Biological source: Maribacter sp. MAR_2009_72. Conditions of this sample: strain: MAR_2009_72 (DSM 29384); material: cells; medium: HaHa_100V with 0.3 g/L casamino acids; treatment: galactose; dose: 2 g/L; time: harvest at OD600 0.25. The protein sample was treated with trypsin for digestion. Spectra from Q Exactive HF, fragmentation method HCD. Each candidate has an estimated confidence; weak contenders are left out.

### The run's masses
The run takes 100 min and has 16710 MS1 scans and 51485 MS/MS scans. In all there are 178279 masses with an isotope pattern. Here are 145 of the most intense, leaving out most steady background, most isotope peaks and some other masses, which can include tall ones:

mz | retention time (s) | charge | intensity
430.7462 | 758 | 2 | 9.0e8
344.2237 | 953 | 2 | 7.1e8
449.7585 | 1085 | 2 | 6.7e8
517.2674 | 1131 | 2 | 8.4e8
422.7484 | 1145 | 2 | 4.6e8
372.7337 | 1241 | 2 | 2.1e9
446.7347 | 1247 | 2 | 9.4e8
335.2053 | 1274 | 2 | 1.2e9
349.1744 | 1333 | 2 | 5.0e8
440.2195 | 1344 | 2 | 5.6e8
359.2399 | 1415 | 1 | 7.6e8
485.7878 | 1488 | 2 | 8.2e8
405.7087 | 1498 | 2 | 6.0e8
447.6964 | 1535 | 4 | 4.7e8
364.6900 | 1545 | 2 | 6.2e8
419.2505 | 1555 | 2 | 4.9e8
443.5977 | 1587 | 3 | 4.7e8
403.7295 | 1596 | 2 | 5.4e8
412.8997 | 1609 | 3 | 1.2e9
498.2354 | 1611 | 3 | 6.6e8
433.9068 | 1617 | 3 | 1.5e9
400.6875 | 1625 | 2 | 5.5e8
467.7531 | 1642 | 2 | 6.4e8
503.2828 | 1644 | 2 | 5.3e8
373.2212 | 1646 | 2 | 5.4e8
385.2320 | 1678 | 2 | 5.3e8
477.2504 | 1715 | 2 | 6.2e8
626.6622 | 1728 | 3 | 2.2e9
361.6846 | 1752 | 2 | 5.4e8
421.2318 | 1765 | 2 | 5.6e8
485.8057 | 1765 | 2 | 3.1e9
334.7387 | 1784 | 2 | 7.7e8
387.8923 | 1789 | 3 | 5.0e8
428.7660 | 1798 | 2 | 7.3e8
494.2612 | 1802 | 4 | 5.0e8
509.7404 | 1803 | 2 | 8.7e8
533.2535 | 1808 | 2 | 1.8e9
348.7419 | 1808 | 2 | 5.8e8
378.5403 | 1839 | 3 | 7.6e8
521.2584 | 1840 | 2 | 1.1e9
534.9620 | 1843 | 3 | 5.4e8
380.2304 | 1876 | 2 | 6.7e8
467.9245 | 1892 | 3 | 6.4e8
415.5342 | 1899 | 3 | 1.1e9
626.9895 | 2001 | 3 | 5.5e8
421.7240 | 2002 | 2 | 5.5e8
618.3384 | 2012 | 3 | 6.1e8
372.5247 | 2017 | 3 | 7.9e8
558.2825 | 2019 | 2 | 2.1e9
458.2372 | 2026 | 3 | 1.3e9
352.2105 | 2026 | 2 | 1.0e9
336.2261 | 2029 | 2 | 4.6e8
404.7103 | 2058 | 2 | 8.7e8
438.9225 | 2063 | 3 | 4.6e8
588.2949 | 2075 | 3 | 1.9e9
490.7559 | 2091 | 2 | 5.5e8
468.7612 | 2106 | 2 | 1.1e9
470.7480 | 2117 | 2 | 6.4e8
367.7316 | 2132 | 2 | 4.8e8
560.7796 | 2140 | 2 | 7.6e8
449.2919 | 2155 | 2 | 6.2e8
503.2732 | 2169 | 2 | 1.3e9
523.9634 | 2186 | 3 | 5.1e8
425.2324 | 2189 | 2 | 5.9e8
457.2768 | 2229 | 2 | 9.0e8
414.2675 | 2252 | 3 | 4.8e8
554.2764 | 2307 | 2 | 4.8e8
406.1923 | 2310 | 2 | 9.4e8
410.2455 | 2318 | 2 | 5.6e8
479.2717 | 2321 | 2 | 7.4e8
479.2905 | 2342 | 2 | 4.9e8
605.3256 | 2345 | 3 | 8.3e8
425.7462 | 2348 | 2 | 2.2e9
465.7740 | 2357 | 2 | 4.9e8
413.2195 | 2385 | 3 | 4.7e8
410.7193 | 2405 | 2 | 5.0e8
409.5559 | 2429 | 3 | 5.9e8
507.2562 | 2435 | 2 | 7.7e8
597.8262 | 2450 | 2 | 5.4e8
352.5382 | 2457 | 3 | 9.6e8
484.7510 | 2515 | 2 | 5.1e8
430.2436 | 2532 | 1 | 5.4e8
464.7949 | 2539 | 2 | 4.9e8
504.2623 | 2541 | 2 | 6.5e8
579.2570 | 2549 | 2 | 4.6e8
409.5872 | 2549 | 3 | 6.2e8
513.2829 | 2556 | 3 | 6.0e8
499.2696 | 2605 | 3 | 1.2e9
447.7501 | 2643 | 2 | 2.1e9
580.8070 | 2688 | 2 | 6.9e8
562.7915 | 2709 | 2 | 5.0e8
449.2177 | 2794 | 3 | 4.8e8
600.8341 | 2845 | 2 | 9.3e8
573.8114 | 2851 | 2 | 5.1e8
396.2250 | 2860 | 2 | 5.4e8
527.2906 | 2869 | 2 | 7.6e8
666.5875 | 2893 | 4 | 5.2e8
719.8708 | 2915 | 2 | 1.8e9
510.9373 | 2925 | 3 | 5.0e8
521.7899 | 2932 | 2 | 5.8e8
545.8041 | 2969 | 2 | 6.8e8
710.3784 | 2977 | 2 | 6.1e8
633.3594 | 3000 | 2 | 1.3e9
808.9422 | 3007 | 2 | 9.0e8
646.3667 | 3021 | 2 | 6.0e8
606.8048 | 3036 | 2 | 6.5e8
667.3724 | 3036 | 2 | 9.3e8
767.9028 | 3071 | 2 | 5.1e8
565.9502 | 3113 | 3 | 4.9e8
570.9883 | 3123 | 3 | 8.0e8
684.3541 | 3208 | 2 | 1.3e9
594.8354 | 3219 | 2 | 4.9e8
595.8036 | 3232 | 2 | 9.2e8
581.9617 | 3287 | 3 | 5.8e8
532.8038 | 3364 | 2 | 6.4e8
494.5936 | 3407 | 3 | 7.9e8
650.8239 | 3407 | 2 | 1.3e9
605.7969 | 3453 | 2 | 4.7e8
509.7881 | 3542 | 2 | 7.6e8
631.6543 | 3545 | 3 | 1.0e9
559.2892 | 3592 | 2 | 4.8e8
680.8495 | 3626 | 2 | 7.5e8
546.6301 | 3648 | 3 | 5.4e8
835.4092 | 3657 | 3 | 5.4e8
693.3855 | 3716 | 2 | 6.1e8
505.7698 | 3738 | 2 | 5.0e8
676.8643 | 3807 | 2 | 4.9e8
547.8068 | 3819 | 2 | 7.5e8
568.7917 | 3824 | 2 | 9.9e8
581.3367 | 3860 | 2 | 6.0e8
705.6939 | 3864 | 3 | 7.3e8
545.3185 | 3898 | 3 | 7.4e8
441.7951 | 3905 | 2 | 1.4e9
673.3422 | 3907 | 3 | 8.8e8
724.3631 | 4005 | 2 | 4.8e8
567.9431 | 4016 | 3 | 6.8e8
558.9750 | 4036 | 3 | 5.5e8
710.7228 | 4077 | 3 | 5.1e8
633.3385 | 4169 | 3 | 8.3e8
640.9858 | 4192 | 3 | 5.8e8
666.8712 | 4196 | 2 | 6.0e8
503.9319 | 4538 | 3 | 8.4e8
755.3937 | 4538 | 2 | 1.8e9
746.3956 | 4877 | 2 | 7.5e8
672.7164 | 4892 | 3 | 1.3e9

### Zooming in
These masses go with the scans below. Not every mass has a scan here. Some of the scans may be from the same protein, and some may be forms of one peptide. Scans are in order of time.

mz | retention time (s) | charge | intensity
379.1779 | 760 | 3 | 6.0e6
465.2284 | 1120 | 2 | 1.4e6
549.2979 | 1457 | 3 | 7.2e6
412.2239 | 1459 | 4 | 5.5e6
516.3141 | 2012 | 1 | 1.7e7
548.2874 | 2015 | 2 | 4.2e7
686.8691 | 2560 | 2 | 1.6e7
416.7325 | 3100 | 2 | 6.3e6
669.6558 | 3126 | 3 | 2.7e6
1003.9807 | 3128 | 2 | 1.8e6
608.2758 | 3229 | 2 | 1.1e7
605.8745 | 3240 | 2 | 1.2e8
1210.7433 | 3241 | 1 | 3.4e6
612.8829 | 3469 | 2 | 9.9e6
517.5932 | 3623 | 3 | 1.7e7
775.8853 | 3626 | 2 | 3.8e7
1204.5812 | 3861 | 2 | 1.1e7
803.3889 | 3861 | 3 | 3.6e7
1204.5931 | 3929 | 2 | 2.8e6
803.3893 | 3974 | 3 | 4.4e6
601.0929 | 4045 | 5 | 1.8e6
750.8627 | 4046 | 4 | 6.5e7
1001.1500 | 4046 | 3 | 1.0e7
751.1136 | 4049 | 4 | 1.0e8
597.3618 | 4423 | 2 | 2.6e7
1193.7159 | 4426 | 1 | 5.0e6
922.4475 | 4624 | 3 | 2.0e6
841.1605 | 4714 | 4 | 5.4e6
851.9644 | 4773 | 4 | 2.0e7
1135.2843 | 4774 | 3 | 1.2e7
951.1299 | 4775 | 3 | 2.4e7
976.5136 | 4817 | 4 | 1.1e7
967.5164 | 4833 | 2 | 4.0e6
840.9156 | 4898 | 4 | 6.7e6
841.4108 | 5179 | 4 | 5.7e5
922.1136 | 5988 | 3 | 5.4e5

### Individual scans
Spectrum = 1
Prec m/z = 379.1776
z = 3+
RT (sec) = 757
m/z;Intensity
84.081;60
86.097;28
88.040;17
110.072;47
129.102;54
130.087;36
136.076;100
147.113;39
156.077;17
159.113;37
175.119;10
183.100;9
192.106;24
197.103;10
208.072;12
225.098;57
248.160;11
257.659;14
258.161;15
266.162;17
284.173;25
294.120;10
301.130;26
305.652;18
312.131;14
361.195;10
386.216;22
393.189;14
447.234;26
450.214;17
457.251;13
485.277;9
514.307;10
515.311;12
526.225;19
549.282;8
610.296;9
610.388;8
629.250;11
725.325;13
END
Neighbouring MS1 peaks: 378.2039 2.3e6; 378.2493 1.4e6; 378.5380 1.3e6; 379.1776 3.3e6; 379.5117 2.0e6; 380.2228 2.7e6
Best hit: SHSVDYYHK, 0.99
Assignments: y(1) +K at 147.113, y(2) +H at 284.173, y(3) +Y at 447.234, y(4) +Y at 610.296, y(4)^2 at 305.652, y(5) +D at 725.325, b(2) +SH at 225.098, b(3) +S at 312.131, b(5) +VD at 526.225, y(1)-H2O at 129.102, y(1)-NH3 at 130.087, y(2)-H2O at 266.162, b(3)-H2O at 294.120, b(4)-H2O at 393.189, a(2) at 197.103, int. YH at 301.130, imm. K-NH3 at 84.081, imm. D at 88.040, imm. H at 110.072, imm. Y at 136.076

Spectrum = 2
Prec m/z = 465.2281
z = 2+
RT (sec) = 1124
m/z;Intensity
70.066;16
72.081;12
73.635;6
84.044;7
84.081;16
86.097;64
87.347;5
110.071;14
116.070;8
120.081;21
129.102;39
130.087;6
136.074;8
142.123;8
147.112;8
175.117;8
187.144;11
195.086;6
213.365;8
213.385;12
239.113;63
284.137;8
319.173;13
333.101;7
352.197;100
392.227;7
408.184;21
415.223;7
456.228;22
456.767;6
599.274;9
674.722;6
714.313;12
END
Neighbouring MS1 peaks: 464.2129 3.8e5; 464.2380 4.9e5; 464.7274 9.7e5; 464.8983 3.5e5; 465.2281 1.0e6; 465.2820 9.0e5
Best hit: KSNFDYR, 0.35
Assignments: y(1) +R at 175.117, y(5) at 714.313, p-H2O^2 at 456.228, imm. K-NH3 at 84.081, imm. F at 120.081, imm. Y at 136.074

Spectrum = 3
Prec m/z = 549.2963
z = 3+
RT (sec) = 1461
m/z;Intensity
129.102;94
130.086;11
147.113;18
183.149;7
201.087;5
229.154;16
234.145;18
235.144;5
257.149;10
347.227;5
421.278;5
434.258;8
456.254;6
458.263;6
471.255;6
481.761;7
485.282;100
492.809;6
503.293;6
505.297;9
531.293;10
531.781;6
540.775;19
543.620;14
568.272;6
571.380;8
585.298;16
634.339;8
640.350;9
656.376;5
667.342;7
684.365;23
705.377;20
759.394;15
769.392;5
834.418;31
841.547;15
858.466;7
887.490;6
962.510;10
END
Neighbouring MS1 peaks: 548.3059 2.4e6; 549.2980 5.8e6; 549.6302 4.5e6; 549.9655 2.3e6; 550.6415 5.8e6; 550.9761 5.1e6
Best hit: KGQAAEVKEAEASLSK, 0.99
Assignments: y(1) +K at 147.113, y(2) +S at 234.145, y(3) +L at 347.227, y(4) +S at 434.258, y(5) +A at 505.297, y(6) +E at 634.339, y(7) +A at 705.377, y(8) +E at 834.418, y(9) +K at 962.510, y(9)^2 at 481.761, y(10)^2 +V at 531.293, y(15)^2 at 759.394, b(5) at 456.254, b(6) +E at 585.298, b(7) +V at 684.365, b(9)^2 +KE at 471.255, y(1)-H2O at 129.102, y(1)-NH3 at 130.086, b(6)-NH3 at 568.272, b(7)-NH3 at 667.342, a(7) at 656.376, p-NH3^3 at 543.620, int. AE at 201.087

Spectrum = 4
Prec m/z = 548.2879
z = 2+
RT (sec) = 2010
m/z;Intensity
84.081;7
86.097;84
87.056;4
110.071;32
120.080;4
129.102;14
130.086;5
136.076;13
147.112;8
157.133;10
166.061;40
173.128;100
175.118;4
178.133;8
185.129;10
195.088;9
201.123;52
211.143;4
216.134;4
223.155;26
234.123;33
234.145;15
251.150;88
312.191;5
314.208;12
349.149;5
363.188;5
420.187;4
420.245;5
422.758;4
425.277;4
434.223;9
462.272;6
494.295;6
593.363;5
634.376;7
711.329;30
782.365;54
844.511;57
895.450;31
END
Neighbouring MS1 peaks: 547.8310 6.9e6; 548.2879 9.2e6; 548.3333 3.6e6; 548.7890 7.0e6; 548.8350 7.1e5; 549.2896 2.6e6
Best hit: SLIAYNAESK, 0.99
Assignments: y(1) +K at 147.112, y(2) +S at 234.145, y(3) +E at 363.188, y(4) +A at 434.223, y(6) +YN at 711.329, y(7) +A at 782.365, y(8) +I at 895.450, b(2) +SL at 201.123, b(3) +I at 314.208, y(1)-H2O at 129.102, y(1)-NH3 at 130.086, y(2)-H2O at 216.134, a(2) at 173.128, int. IA-CO at 157.133, int. IA at 185.129, int. AYN at 349.149, int. AYNA at 420.187, imm. K-NH3 at 84.081, imm. L/I at 86.097, imm. N at 87.056, imm. Y at 136.076

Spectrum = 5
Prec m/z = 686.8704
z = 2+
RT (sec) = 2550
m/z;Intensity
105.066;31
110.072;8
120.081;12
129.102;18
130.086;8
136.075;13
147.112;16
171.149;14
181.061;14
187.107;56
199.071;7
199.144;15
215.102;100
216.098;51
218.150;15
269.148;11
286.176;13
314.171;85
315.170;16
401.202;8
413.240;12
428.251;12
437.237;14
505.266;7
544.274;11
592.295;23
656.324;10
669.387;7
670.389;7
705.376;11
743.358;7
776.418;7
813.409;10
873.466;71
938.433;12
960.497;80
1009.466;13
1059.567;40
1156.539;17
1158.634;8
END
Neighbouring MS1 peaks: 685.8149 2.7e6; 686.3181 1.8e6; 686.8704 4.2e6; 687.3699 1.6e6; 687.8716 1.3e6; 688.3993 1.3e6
Best hit: DVVVSPAISTADAK, 0.99
Assignments: y(1) +K at 147.112, y(2) +A at 218.150, y(5) +TAD at 505.266, y(6) +S at 592.295, y(7) +I at 705.376, y(8) +A at 776.418, y(9) +P at 873.466, y(9)^2 at 437.237, y(10) +S at 960.497, y(11) +V at 1059.567, y(12) +V at 1158.634, b(2) +DV at 215.102, b(3) +V at 314.171, b(4) +V at 413.240, y(1)-H2O at 129.102, y(1)-NH3 at 130.086, y(3)-H2O at 315.170, a(2) at 187.107, a(3) at 286.176, int. VV-CO at 171.149, int. VV at 199.144

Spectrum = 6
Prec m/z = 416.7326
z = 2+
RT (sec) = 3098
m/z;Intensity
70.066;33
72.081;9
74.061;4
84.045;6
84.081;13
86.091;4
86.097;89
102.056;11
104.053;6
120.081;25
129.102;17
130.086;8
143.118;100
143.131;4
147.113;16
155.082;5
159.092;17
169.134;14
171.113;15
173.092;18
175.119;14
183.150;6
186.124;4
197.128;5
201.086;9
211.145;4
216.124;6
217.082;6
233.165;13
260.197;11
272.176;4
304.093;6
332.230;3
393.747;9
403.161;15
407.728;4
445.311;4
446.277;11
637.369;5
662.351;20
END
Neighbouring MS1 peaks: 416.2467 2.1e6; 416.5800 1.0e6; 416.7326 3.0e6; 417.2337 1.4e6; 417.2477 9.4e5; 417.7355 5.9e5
Best hit: GLSEWLK, 0.95
Assignments: y(1) +K at 147.113, y(2) +L at 260.197, y(3) +W at 446.277, y(5) +SE at 662.351, b(2) +GL at 171.113, y(1)-H2O at 129.102, y(1)-NH3 at 130.086, a(2) at 143.118, p-H2O^2 at 407.728, int. SE at 217.082, int. SEW at 403.161, imm. E-H2O at 84.045, imm. K-NH3 at 84.081, imm. L/I at 86.097, imm. E at 102.056, imm. W at 159.092

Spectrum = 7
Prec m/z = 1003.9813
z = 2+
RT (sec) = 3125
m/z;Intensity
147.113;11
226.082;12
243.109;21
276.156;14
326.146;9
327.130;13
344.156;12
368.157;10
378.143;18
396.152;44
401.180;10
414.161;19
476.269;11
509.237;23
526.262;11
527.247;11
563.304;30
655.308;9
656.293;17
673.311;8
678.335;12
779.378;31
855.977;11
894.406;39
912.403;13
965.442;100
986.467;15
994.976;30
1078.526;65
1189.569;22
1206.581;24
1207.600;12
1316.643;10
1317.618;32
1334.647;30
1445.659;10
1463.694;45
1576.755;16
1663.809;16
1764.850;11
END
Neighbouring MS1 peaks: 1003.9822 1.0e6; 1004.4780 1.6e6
Best hit: QNTSLEQQIADTDSSLEK, 0.99
Assignments: y(1) +K at 147.113, y(2) +E at 276.156, y(4) +SL at 476.269, y(5) +S at 563.304, y(6) +D at 678.335, y(7) +T at 779.378, y(8) +D at 894.406, y(9) +A at 965.442, y(10) +I at 1078.526, y(11) +Q at 1206.581, y(12) +Q at 1334.647, y(13) +E at 1463.694, y(15) +SL at 1663.809, y(16) +T at 1764.850, b(2) +QN at 243.109, b(3) +T at 344.156, b(6) +SLE at 673.311, y(11)-NH3 at 1189.569, y(12)-H2O at 1316.643, y(12)-NH3 at 1317.618, b(2)-NH3 at 226.082, b(3)-H2O at 326.146, b(3)-NH3 at 327.130, b(4)-NH3 at 414.161, b(5)-H2O at 526.262, b(5)-NH3 at 527.247, b(6)-H2O at 655.308, b(6)-NH3 at 656.293, b(8)-NH3 at 912.403, p-H2O^2 at 994.976

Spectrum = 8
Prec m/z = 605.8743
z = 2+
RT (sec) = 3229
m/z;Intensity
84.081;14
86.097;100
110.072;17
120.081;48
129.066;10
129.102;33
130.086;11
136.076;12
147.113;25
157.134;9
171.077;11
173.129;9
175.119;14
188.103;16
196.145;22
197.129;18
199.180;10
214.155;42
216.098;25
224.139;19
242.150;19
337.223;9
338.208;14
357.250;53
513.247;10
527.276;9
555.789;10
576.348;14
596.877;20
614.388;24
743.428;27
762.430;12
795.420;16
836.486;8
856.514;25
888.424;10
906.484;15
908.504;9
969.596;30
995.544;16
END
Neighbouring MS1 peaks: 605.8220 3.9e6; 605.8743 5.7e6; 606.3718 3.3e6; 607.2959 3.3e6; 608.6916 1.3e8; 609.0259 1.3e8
Best hit: QIILESGLPIK, 0.99
Assignments: y(1) +K at 147.113, y(3) +PI at 357.250, y(6) +SGL at 614.388, y(7) +E at 743.428, y(8) +L at 856.514, y(9) +I at 969.596, b(2) +QI at 242.150, y(1)-H2O at 129.102, y(1)-NH3 at 130.086, b(2)-H2O at 224.139, b(3)-H2O at 337.223, b(3)-NH3 at 338.208, b(8)-H2O at 836.486, a(2) at 214.155, imm. K-NH3 at 84.081, imm. L/I at 86.097

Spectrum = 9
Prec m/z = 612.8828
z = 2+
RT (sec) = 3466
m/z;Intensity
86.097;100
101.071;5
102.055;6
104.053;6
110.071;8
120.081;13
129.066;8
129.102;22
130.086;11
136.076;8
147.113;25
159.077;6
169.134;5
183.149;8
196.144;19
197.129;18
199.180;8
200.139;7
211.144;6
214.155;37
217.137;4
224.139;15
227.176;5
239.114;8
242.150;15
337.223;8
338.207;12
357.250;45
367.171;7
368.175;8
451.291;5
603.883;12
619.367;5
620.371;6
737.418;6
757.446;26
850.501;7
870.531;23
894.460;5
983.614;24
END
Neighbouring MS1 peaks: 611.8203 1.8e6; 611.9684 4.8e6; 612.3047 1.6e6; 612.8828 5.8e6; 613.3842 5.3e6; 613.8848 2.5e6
Relative to scan 8, this peptide measures about 14.02 Da heavier. Shared peaks include that scan's b(2), y(1) and y(3). Moved by the same mass: scan 8's y(7) to 757.446, y(8) to 870.531, y(9) to 983.614.
Best hit: QIILE[Methyl]SGLPIK, 0.85
Assignments: y(1) +K at 147.113, y(3) +PI at 357.250, y(7) at 757.446, y(8) +L at 870.531, y(9) +I at 983.614, b(2) +QI at 242.150, y(1)-H2O at 129.102, y(1)-NH3 at 130.086, b(2)-H2O at 224.139, b(3)-H2O at 337.223, b(3)-NH3 at 338.207, b(4)-NH3 at 451.291, b(7)-H2O at 737.418, b(8)-H2O at 850.501, a(1) at 101.071, a(2) at 214.155, int. LP-CO at 183.149, int. II-CO at 199.180, int. LP at 211.144, int. II at 227.176, imm. L/I at 86.097

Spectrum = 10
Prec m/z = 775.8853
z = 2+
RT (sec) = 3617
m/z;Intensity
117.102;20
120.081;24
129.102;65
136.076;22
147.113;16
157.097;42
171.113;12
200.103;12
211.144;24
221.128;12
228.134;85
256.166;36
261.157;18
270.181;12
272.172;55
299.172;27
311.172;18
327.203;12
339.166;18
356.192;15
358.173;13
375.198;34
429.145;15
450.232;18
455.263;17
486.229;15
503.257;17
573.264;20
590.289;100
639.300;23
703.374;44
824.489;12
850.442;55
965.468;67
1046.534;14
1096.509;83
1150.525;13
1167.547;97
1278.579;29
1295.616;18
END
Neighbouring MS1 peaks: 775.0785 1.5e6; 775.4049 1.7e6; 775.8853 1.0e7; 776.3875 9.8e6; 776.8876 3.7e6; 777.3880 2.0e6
Best hit: GVVQAMDFLSQNNK, 0.99
Assignments: y(1) +K at 147.113, y(2) +N at 261.157, y(3) +N at 375.198, y(4) +Q at 503.257, y(5) +S at 590.289, y(6) +L at 703.374, y(7) +F at 850.442, y(8) +D at 965.468, y(9) +M at 1096.509, y(10) +A at 1167.547, y(11) +Q at 1295.616, b(2) +GV at 157.097, b(3) +V at 256.166, b(5) +QA at 455.263, y(3)-NH3 at 358.173, y(4)-NH3 at 486.229, y(5)-NH3 at 573.264, y(10)-NH3 at 1150.525, y(11)-NH3 at 1278.579, y(11)-H2O^2 at 639.300, a(2) at 129.102, int. QA at 200.103, int. VQ at 228.134, int. VQA at 299.172, int. VVQ at 327.203, imm. F at 120.081

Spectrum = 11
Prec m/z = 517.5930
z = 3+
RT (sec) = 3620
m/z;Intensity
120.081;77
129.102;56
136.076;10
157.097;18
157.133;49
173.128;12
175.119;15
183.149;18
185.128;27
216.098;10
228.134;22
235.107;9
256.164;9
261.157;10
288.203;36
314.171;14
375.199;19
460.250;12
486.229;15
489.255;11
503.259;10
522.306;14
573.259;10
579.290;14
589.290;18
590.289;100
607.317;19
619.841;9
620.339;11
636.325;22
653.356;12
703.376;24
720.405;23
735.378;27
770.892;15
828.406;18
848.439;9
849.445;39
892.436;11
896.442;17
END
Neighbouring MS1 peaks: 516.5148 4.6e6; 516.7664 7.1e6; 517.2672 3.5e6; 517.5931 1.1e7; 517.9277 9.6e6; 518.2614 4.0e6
The same neutral mass as scan 10, in a different charge state and at about the same time. The peaks in common include that scan's b(2), b(3), y(2), y(3), y(4), y(5) and y(6).
Best hit: GVVQAMDFLSQNNK, 0.99
Assignments: y(2) +NK at 261.157, y(3) +N at 375.199, y(4) +Q at 503.259, y(5) +S at 590.289, y(6) +L at 703.376, b(2) +GV at 157.097, b(3) +V at 256.164, y(4)-NH3 at 486.229, y(5)-NH3 at 573.259, a(2) at 129.102, imm. F at 120.081
Probably co-isolated: HITAVMPYFGWAR/3 at m/z 516.93, with y(1) at 175.119, y(4) at 489.255, b(5) at 522.306, y(5) at 636.325, y(7) at 896.442

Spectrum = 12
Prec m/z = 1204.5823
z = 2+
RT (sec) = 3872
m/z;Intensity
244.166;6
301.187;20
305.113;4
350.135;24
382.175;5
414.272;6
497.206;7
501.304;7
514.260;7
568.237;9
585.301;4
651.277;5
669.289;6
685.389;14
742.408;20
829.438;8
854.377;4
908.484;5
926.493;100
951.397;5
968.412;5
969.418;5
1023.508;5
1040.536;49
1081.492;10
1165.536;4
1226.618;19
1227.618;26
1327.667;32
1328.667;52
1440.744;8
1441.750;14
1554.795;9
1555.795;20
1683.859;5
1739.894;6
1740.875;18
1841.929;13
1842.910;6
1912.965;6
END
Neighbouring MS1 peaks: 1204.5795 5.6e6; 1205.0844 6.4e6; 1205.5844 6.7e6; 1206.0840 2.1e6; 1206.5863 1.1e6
Best hit: DAYFATGQNITWNPSGPSSLGPK, 0.99
Assignments: y(2) +PK at 244.166, y(3) +G at 301.187, y(4) +L at 414.272, y(5) +S at 501.304, y(7) +PS at 685.389, y(8) +G at 742.408, y(9) +S at 829.438, y(10) +P at 926.493, y(11) +N at 1040.536, y(12) +W at 1226.618, y(13) +T at 1327.667, y(14) +I at 1440.744, y(15) +N at 1554.795, b(3) +DAY at 350.135, b(4) +F at 497.206, b(5) +A at 568.237, b(6) +T at 669.289, b(8) +GQ at 854.377, b(9) +N at 968.412, b(10) +I at 1081.492, y(10)-H2O at 908.484, y(11)-NH3 at 1023.508, b(6)-H2O at 651.277, int. AYF at 382.175, b(9) 13C at 969.418, y(12) 13C at 1227.618, y(13) 13C at 1328.667

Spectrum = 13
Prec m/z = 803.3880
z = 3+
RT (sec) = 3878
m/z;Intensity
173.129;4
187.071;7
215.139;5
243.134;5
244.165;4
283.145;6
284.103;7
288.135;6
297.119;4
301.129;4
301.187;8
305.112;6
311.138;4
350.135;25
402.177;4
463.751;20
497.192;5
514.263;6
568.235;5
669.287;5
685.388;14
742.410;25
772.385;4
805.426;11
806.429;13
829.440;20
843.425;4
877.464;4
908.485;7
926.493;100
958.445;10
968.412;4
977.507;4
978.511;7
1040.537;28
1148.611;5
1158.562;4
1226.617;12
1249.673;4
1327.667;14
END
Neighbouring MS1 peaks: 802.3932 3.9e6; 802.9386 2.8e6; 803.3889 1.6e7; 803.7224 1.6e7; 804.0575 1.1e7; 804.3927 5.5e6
The same neutral mass as scan 12, in a different charge state and at about the same time. Shared peaks include that scan's y(3), y(7), y(8), y(9), y(10), y(11), y(12) and y(13).
Best hit: DAYFATGQNITWNPSGPSSLGPK, 0.99
Assignments: y(2) +PK at 244.165, y(3) +G at 301.187, y(7) at 685.388, y(8) +G at 742.410, y(9) +S at 829.440, y(10) +P at 926.493, y(10)^2 at 463.751, y(11) +N at 1040.537, y(12) +W at 1226.617, y(13) +T at 1327.667, b(2) +DA at 187.071, b(3) +Y at 350.135, b(5) +FA at 568.235, b(6) +T at 669.287, b(9) +GQN at 968.412, y(10)-H2O at 908.485, int. IT at 215.139, int. YF-CO at 283.145, int. TW at 288.135, int. WN at 301.129, int. YF at 311.138, int. TWN at 402.177

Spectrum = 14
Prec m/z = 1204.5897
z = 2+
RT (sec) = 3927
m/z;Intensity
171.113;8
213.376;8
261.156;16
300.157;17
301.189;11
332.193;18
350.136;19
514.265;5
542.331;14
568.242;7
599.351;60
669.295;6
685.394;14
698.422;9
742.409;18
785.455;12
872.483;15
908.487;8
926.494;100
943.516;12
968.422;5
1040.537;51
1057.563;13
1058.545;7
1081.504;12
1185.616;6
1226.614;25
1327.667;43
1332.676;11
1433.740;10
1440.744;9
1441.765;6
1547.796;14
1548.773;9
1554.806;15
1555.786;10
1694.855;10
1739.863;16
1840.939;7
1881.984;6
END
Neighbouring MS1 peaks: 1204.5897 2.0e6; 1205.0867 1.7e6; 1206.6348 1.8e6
Same precursor as scan 12. Recurring here: that scan's y(7), y(8), y(10), y(11), y(12), y(13), y(14) and y(15).
Best hit: DAYFATGQNITWNPSGPSSLGPK, 0.90
Assignments: y(3) +GPK at 301.189, y(7) at 685.394, y(8) +G at 742.409, y(10) +PS at 926.494, y(11) +N at 1040.537, y(12) +W at 1226.614, y(13) +T at 1327.667, y(14) +I at 1440.744, y(15) +N at 1554.806, y(17) +GQ at 1739.863, y(18) +T at 1840.939, b(3) +DAY at 350.136, b(5) +FA at 568.242, b(6) +T at 669.295, b(9) +GQN at 968.422, b(10) +I at 1081.504, y(10)-H2O at 908.487, int. LG at 171.113

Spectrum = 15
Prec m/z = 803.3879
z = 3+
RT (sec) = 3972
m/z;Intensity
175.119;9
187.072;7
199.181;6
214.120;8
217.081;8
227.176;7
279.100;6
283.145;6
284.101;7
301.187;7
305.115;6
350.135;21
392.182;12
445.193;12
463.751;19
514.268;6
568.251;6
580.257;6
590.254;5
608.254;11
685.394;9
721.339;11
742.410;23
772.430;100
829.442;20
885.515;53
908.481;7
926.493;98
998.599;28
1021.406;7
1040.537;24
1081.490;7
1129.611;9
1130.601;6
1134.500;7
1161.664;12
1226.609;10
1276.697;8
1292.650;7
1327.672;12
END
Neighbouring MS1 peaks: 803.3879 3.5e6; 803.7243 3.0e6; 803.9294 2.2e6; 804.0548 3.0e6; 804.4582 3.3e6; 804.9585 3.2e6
Same precursor as scan 13, but 2 min later. The peaks in common include scan 13's y(7), y(8), y(9), y(10), y(10)^2, y(11), y(12) and y(13).
Best hit: DAYFATGQNITWNPSGPSSLGPK, 0.99
Assignments: y(3) +GPK at 301.187, y(7) at 685.394, y(8) +G at 742.410, y(9) +S at 829.442, y(10) +P at 926.493, y(10)^2 at 463.751, y(11) +N at 1040.537, y(12) +W at 1226.609, y(13) +T at 1327.672, b(2) +DA at 187.072, b(3) +Y at 350.135, b(10) at 1081.490, y(10)-H2O at 908.481

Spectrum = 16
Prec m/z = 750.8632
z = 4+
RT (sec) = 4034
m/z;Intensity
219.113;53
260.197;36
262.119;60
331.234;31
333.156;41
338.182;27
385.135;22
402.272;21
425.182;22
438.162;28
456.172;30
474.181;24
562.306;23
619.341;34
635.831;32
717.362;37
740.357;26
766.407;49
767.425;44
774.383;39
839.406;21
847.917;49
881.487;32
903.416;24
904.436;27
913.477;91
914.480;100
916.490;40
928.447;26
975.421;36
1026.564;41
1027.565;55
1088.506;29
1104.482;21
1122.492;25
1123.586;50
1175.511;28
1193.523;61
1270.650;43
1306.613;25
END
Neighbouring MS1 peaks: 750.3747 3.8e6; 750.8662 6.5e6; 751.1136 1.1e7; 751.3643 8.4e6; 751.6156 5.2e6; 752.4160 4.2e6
Best hit: AFNVSSHYDTAIFNYFNQNHDLAALK, 0.99
Assignments: y(2) +LK at 260.197, y(3) +A at 331.234, y(4) +A at 402.272, y(8) at 881.487, y(10) +NQ at 1123.586, y(11) +F at 1270.650, y(11)^2 at 635.831, y(12)^2 +Y at 717.362, y(13)^2 +N at 774.383, y(14)^2 +F at 847.917, b(2) +AF at 219.113, b(3) +N at 333.156, b(10) at 1122.492, b(11) +A at 1193.523, b(12) +I at 1306.613, y(14)-NH3^2 at 839.406, b(10)-H2O at 1104.482, b(11)-H2O at 1175.511, int. FN at 262.119, int. FNY at 425.182

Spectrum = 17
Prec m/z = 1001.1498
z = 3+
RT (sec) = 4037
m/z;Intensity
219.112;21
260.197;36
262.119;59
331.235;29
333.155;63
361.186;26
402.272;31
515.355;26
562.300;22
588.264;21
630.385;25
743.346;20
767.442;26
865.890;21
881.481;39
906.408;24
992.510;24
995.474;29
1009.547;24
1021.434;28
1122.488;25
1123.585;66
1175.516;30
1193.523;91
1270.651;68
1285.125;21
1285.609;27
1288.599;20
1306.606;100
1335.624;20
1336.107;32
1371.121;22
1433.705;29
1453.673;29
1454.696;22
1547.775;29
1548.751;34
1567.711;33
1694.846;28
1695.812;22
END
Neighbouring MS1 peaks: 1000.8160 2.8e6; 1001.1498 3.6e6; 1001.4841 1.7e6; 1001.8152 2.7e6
Best hit: AFNVSSHYDTAIFNYFNQNHDLAALK at M+1, 0.98
Assignments: y(2) +LK at 260.197, y(3) +A at 331.235, y(4) +A at 402.272, y(5) +L at 515.355, y(6) +D at 630.385, y(7) +H at 767.442, y(8) +N at 881.481, y(9) +Q at 1009.547, y(10) +N at 1123.585, y(10)^2 at 562.300, y(11) +F at 1270.651, y(12) +Y at 1433.705, y(13) +N at 1547.775, y(14) +F at 1694.846, y(22)^2 at 1285.125, b(2) +AF at 219.112, b(3) +N at 333.155, b(7) at 743.346, b(8) +Y at 906.408, b(9) +D at 1021.434, b(10) +T at 1122.488, b(11) +A at 1193.523, b(12) +I at 1306.606, b(13) +F at 1453.673, b(14) +N at 1567.711, b(15)^2 +Y at 865.890, b(23)^2 at 1335.624, b(24)^2 +A at 1371.121, y(9)-NH3 at 992.510, b(11)-H2O at 1175.516, b(11)-H2O^2 at 588.264, b(12)-H2O at 1288.599, int. FN at 262.119, int. FNV at 361.186

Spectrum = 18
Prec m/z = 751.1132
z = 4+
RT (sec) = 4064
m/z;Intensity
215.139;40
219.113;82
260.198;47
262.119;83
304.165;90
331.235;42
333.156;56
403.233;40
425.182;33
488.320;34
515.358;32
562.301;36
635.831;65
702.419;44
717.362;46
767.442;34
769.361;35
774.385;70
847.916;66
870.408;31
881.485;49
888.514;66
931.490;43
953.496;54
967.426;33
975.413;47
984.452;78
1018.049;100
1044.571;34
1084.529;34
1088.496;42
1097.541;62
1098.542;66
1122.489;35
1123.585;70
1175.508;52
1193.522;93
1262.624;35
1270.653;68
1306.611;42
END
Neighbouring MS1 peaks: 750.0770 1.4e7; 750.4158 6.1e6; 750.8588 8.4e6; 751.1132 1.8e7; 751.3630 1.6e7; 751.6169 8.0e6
Best hit: AFNVSSHYDTAIFNYFNQNHDLAALK at M+1, 0.99
Assignments: y(2) +LK at 260.198, y(3) +A at 331.235, y(5) +LA at 515.358, y(7) +HD at 767.442, y(8) +N at 881.485, y(10) +NQ at 1123.585, y(10)^2 at 562.301, y(11) +F at 1270.653, y(11)^2 at 635.831, y(12)^2 +Y at 717.362, y(13)^2 +N at 774.385, y(14)^2 +F at 847.916, b(2) +AF at 219.113, b(3) +N at 333.156, b(10) at 1122.489, b(11) +A at 1193.522, b(12) +I at 1306.611, b(11)-H2O at 1175.508, int. FN at 262.119, int. FNY at 425.182

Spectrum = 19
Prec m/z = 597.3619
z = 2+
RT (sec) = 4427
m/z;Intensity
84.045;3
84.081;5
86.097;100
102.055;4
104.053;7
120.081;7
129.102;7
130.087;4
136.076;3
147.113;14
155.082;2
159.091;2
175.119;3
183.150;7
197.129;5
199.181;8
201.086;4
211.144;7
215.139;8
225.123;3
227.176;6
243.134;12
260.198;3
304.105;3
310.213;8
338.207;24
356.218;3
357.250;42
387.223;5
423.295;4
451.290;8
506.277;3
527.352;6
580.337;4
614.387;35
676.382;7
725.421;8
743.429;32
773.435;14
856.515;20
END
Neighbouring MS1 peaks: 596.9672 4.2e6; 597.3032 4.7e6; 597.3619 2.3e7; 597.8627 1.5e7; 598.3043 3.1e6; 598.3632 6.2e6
Compared with scan 8, the neutral mass is about 17.02 Da lighter. Recurring here: that scan's y(1), y(3), y(6), y(7) and y(8). Moved by the same mass: that scan's b(2) to 225.123.
Best hit: [Gln->pyro-Glu]-QIILESGLPIK, 0.99
Assignments: y(1) +K at 147.113, y(2) +I at 260.198, y(3) +P at 357.250, y(5) +GL at 527.352, y(6) +S at 614.387, y(7) +E at 743.429, y(8) +L at 856.515, b(2) +[Gln->pyro-Glu]-QI at 225.123, b(3) +I at 338.207, b(4) +L at 451.290, b(5) +E at 580.337, y(1)-H2O at 129.102, y(1)-NH3 at 130.087, y(7)-H2O at 725.421, a(1) at 84.045, a(2) at 197.129, a(3) at 310.213, a(4) at 423.295, int. LP-CO at 183.150, int. II-CO at 199.181, int. LP at 211.144, int. LE-CO at 215.139, int. II at 227.176, int. LE at 243.134, int. ILE at 356.218, imm. K-NH3 at 84.081, imm. L/I at 86.097, imm. E at 102.055

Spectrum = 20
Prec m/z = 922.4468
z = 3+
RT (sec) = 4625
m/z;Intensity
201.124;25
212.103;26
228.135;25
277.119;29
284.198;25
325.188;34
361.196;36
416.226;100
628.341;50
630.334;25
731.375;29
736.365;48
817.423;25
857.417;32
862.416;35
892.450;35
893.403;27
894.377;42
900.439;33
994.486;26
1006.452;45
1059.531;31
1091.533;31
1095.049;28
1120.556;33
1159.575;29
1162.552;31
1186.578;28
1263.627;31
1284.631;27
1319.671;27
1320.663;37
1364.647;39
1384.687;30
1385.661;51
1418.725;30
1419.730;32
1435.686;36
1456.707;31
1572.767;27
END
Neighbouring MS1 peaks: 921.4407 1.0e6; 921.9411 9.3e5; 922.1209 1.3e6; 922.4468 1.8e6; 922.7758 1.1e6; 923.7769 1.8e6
Best hit: FGIEEALMTTVHATTATQMTVDGPSR at M+1, 0.90
Assignments: y(4) at 416.226, y(6) +VD at 630.334, y(7) +T at 731.375, y(8) +M at 862.416, y(10) +TQ at 1091.533, y(11) +A at 1162.552, y(12) +T at 1263.627, y(13) +T at 1364.647, y(14) +A at 1435.686, y(15) +H at 1572.767, y(20)^2 at 1059.531, y(21)^2 +A at 1095.049, y(22)^2 +E at 1159.575, y(19)-NH3^2 at 994.486

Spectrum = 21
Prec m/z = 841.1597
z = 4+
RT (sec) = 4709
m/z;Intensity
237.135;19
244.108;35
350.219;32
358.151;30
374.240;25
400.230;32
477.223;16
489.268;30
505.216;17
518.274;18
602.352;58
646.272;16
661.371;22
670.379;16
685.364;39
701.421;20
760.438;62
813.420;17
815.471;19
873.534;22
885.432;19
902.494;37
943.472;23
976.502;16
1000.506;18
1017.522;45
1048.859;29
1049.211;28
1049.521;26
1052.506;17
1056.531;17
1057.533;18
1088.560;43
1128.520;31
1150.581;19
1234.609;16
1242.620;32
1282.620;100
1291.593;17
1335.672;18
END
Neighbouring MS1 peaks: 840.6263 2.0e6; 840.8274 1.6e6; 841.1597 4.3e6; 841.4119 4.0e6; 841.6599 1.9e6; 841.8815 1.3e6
Best hit: WGNFWSVGGAWNIHREDFLADSNVIDNLK at M+1, 0.90 / WGNFWSVGGAWN[Deamidated]IHREDFLADSNVIDNLK, 0.10
Deamidation and a 13C precursor both add about 1 Da.
Assignments for the first candidate: y(3) +NLK at 374.240, y(4) +D at 489.268, y(5) +I at 602.352, y(6) +V at 701.421, y(7) +N at 815.471, y(8) +S at 902.494, y(9) +D at 1017.522, y(10) +A at 1088.560, y(16)^2 at 943.472, y(22)^2 at 1242.620, y(24)^2 +SV at 1335.672, b(2) +WG at 244.108, b(3) +N at 358.151, b(4) +F at 505.216, y(9)-NH3 at 1000.506, b(19)-NH3^2 at 1128.520, a(4) at 477.223

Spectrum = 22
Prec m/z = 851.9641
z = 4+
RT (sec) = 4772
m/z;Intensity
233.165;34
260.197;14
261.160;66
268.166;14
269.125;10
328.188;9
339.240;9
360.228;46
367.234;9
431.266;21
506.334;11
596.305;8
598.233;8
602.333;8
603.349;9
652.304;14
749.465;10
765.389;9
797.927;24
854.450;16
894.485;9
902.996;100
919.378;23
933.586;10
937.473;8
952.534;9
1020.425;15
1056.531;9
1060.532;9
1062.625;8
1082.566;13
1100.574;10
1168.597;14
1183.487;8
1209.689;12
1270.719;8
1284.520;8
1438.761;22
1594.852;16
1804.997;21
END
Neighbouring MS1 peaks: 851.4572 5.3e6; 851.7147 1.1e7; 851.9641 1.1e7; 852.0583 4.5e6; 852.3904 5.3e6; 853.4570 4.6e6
Best hit: LFVAPGNAGTATIATNVPIGVNDFEAIKDFVIK at M+2, 0.80 / LFVAPGNAGTATIATN[Deamidated]VPIGVNDFEAIKDFVIK at M+1, 0.05
Deamidation and a 13C precursor both add about 1 Da.
Assignments for the first candidate: y(2) +IK at 260.197, y(4) +FV at 506.334, y(8) at 933.586, y(9) +E at 1062.625, y(10) +F at 1209.689, y(12) +ND at 1438.761, y(14) +GV at 1594.852, y(14)^2 at 797.927, y(16) +PI at 1804.997, y(16)^2 at 902.996, y(16)^3 at 602.333, y(17)^2 +V at 952.534, b(2) +LF at 261.160, b(3) +V at 360.228, b(4) +A at 431.266, b(12) at 1100.574, y(5)-H2O at 603.349, y(16)-NH3^2 at 894.485, b(12)-H2O at 1082.566, a(2) at 233.165, int. VAP at 268.166, int. PGN at 269.125, int. VPIG at 367.234, int. PIGVND at 596.305

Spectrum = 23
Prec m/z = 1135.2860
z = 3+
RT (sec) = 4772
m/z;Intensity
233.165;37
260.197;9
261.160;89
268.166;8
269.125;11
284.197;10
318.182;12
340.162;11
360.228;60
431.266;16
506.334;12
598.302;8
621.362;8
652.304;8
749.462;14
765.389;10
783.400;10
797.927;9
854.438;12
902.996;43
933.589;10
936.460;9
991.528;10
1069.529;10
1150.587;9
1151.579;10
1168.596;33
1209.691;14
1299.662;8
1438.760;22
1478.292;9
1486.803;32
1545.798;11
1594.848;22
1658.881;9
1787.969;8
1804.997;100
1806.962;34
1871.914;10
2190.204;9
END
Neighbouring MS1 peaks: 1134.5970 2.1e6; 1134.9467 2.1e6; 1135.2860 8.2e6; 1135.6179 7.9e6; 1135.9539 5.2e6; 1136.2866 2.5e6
Best hit: LFVAPGNAGTATIATNVPIGVNDFEAIKDFVIK at M+1, 0.90
Assignments: y(2) +IK at 260.197, y(4) +FV at 506.334, y(5) +D at 621.362, y(6) +K at 749.462, y(10) at 1209.691, y(12) +ND at 1438.760, y(14) +GV at 1594.848, y(14)^2 at 797.927, y(16) +PI at 1804.997, y(16)^2 at 902.996, y(29)^2 at 1486.803, b(2) +LF at 261.160, b(3) +V at 360.228, b(4) +A at 431.266, y(16)-NH3 at 1787.969, y(29)-NH3^2 at 1478.292, a(2) at 233.165, int. VAP at 268.166, int. PGN at 269.125, int. FVA at 318.182, int. APGN at 340.162

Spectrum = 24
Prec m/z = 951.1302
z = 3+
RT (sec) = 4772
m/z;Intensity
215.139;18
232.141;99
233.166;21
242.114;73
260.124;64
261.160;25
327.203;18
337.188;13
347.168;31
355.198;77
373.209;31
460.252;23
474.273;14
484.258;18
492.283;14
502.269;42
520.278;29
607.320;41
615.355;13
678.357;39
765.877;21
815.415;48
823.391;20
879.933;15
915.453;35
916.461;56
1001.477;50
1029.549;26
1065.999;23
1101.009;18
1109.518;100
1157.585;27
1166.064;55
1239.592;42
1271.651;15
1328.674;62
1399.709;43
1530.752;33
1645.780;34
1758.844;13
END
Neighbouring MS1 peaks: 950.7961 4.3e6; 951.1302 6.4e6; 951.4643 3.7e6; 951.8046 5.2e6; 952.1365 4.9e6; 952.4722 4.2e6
Best hit: SATLFISEGDALDMAGNQLTHAFIDGR at M+1, 0.90
Assignments: y(2) +GR at 232.141, y(3) +D at 347.168, y(4) +I at 460.252, y(5) +F at 607.320, y(6) +A at 678.357, y(7) +H at 815.415, y(8) +T at 916.461, y(9) +L at 1029.549, y(11) +NQ at 1271.651, y(12) +G at 1328.674, y(13) +A at 1399.709, y(14) +M at 1530.752, y(14)^2 at 765.877, y(15) +D at 1645.780, y(15)^2 at 823.391, y(16)^2 +L at 879.933, y(17)^2 +A at 915.453, y(19)^2 +GD at 1001.477, y(20)^2 +E at 1065.999, y(21)^2 +S at 1109.518, y(22)^2 +I at 1166.064, y(23)^2 +F at 1239.592, b(3) +SAT at 260.124, b(4) +L at 373.209, b(5) +F at 520.278, y(21)-NH3^2 at 1101.009, b(3)-H2O at 242.114, b(4)-H2O at 355.198, b(5)-H2O at 502.269, b(6)-H2O at 615.355, a(5) at 492.283, int. TL at 215.139, int. LF-CO at 233.166, int. LF at 261.160

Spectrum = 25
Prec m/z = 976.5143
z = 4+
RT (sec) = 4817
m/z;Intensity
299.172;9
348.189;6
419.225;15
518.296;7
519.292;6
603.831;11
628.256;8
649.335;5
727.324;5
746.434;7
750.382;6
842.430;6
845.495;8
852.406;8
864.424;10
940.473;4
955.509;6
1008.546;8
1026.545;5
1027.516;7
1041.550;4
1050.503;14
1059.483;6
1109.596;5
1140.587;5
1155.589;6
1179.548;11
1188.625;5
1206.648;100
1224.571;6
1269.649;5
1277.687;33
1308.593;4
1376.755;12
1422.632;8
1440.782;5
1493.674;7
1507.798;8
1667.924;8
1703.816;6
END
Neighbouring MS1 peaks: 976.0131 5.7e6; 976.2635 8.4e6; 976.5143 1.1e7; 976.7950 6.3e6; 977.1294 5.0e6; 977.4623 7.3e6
Best hit: NLAETEALLAELSAKLPDTNAEVMVAPTYVNLSSAVR at M+2, 0.85 / NLAETEALLAELSAKLPDTN[Deamidated]AEVMVAPTYVNLSSAVR at M+1, 0.05
Deamidation and a 13C precursor both add about 1 Da.
Assignments for the first candidate: y(5) at 519.292, y(9) at 1008.546, y(10) +T at 1109.596, y(11) +P at 1206.648, y(11)^2 at 603.831, y(12) +A at 1277.687, y(13) +V at 1376.755, y(14) +M at 1507.798, b(3) +NLA at 299.172, b(8) at 842.430, b(9) +L at 955.509, b(10) +A at 1026.545, b(11) +E at 1155.589, b(16) at 1667.924, int. PDTNAE at 628.256

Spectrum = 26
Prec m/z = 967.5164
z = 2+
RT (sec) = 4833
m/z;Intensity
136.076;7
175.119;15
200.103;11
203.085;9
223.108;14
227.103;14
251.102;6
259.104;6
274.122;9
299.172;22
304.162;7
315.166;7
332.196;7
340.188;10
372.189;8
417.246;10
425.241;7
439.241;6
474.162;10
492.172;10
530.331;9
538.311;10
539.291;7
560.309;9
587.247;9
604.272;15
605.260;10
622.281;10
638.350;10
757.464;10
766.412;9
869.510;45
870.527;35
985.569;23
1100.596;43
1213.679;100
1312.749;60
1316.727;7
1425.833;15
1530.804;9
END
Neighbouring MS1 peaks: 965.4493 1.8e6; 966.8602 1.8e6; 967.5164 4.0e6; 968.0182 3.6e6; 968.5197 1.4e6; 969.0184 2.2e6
Best hit: SYGSNLVLDDINLLIER, 0.99
Assignments: y(1) +R at 175.119, y(2) +E at 304.162, y(3) +I at 417.246, y(4) +L at 530.331, y(6) +NL at 757.464, y(8) +DI at 985.569, y(9) +D at 1100.596, y(10) +L at 1213.679, y(11) +V at 1312.749, y(12) +L at 1425.833, b(2) +SY at 251.102, b(6) at 622.281, b(5)-NH3 at 492.172, b(6)-H2O at 604.272, b(6)-NH3 at 605.260, a(2) at 223.108, int. GSN at 259.104, int. SNL at 315.166, int. GSNL at 372.189, imm. Y at 136.076

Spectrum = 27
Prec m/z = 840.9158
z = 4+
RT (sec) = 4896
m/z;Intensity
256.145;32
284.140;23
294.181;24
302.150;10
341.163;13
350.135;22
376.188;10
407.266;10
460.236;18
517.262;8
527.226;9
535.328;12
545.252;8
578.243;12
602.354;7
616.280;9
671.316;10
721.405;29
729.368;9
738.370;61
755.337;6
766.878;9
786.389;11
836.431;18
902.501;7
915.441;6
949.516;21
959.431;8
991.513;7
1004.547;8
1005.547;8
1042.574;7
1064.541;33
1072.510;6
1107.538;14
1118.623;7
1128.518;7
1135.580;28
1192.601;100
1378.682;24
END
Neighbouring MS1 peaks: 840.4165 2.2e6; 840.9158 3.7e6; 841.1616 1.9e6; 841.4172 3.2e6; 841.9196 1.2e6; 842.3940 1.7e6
Best hit: WGNFWSVGGAWNIHREDFLADSNVIDNLK, 0.55
Assignments: y(5) at 602.354, y(8) +SNV at 902.501, y(17)-NH3^2 at 991.513, b(19)-NH3^2 at 1128.518
Probably co-isolated: FGPWGADLDWGAIFK/2 at m/z 840.42, with y(2) at 294.181, b(3) at 302.150, y(3) at 407.266, b(5) at 545.252, y(6) at 721.405, y(7) at 836.431, y(8) at 949.516, b(9) at 959.431, y(9) at 1064.541, y(10) at 1135.580, y(11) at 1192.601, y(12) at 1378.682

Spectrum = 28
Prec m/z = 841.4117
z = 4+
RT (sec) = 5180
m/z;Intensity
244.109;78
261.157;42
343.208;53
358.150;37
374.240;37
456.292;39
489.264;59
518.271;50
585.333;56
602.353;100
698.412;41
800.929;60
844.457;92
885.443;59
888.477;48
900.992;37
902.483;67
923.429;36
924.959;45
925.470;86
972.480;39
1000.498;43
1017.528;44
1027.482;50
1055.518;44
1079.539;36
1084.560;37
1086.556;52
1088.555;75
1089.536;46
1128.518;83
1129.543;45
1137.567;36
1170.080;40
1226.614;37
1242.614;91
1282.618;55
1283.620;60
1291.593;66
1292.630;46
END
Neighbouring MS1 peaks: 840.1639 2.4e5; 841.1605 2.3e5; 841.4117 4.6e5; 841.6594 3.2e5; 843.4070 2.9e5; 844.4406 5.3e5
Best hit: WGNFWSVGGAWNIHREDFLADSNVIDNLK at M+2, 0.85
Assignments: y(3) +NLK at 374.240, y(4) +D at 489.264, y(5) +I at 602.353, y(8) +SNV at 902.483, y(9) +D at 1017.528, y(10) +A at 1088.555, y(22)^2 at 1242.614, b(2) +WG at 244.109, b(3) +N at 358.150, y(5)-NH3 at 585.333, y(9)-NH3 at 1000.498, y(23)-NH3^2 at 1283.620, b(19)-NH3^2 at 1128.518

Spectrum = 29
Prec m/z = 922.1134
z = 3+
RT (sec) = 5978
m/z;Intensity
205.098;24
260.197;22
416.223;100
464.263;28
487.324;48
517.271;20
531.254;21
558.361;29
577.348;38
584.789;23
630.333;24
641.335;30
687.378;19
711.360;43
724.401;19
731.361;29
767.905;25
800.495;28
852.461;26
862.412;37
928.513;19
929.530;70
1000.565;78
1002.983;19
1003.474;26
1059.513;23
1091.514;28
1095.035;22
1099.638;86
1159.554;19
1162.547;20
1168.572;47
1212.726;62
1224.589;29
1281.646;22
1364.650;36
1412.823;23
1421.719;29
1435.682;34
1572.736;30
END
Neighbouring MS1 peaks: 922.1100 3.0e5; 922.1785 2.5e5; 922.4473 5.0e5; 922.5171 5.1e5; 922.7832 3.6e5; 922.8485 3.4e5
Best hit: FGIEEALMTTVHATTATQMTVDGPSR, 0.99
Assignments: y(4) at 416.223, y(5) +D at 531.254, y(7) +TV at 731.361, y(8) +M at 862.412, y(10) +TQ at 1091.514, y(11) +A at 1162.547, y(13) +TT at 1364.650, y(14) +A at 1435.682, y(15) +H at 1572.736, y(19)^2 at 1002.983, y(20)^2 +L at 1059.513, y(21)^2 +A at 1095.035, y(22)^2 +E at 1159.554, b(2) +FG at 205.098

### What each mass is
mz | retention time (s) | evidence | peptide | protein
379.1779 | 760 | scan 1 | SHSVDYYHK | -
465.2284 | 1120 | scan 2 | KSNFDYR (only a guess) | -
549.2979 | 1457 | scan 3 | KGQAAEVKEAEASLSK | -
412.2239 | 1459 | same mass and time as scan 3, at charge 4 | KGQAAEVKEAEASLSK | -
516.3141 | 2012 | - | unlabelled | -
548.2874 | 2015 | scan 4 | SLIAYNAESK | Imidazolonepropionase (A0ABY0UJE0)
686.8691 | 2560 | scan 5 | DVVVSPAISTADAK | -
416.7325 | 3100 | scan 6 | GLSEWLK | -
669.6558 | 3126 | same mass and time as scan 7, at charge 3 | QNTSLEQQIADTDSSLEK | -
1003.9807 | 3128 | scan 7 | QNTSLEQQIADTDSSLEK | -
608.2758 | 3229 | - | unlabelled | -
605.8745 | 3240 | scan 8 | QIILESGLPIK | -
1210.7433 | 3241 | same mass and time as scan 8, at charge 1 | QIILESGLPIK | -
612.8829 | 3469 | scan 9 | QIILE[Methyl]SGLPIK | -
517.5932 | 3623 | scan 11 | GVVQAMDFLSQNNK | -
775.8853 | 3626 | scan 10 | GVVQAMDFLSQNNK | -
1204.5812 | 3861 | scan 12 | DAYFATGQNITWNPSGPSSLGPK | -
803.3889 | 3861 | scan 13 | DAYFATGQNITWNPSGPSSLGPK | -
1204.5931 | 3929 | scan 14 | DAYFATGQNITWNPSGPSSLGPK | -
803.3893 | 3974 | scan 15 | DAYFATGQNITWNPSGPSSLGPK | -
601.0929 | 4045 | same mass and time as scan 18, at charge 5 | AFNVSSHYDTAIFNYFNQNHDLAALK at M+1 | -
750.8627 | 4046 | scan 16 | AFNVSSHYDTAIFNYFNQNHDLAALK | -
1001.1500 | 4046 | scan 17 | AFNVSSHYDTAIFNYFNQNHDLAALK at M+1 | -
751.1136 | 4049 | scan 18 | AFNVSSHYDTAIFNYFNQNHDLAALK at M+1 | -
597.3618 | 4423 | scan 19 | [Gln->pyro-Glu]-QIILESGLPIK | -
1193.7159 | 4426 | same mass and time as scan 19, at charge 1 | [Gln->pyro-Glu]-QIILESGLPIK | -
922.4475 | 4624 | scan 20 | FGIEEALMTTVHATTATQMTVDGPSR at M+1 | -
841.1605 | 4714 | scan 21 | WGNFWSVGGAWNIHREDFLADSNVIDNLK at M+1 | -
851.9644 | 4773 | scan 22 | LFVAPGNAGTATIATNVPIGVNDFEAIKDFVIK at M+2 (uncertain) | -
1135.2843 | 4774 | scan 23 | LFVAPGNAGTATIATNVPIGVNDFEAIKDFVIK at M+1 | -
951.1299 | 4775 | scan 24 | SATLFISEGDALDMAGNQLTHAFIDGR at M+1 | -
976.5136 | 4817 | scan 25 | NLAETEALLAELSAKLPDTNAEVMVAPTYVNLSSAVR at M+2 | -
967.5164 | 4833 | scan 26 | SYGSNLVLDDINLLIER | -
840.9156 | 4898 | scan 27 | WGNFWSVGGAWNIHREDFLADSNVIDNLK (uncertain) | -
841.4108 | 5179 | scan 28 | WGNFWSVGGAWNIHREDFLADSNVIDNLK at M+2 | -
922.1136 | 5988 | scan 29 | FGIEEALMTTVHATTATQMTVDGPSR | -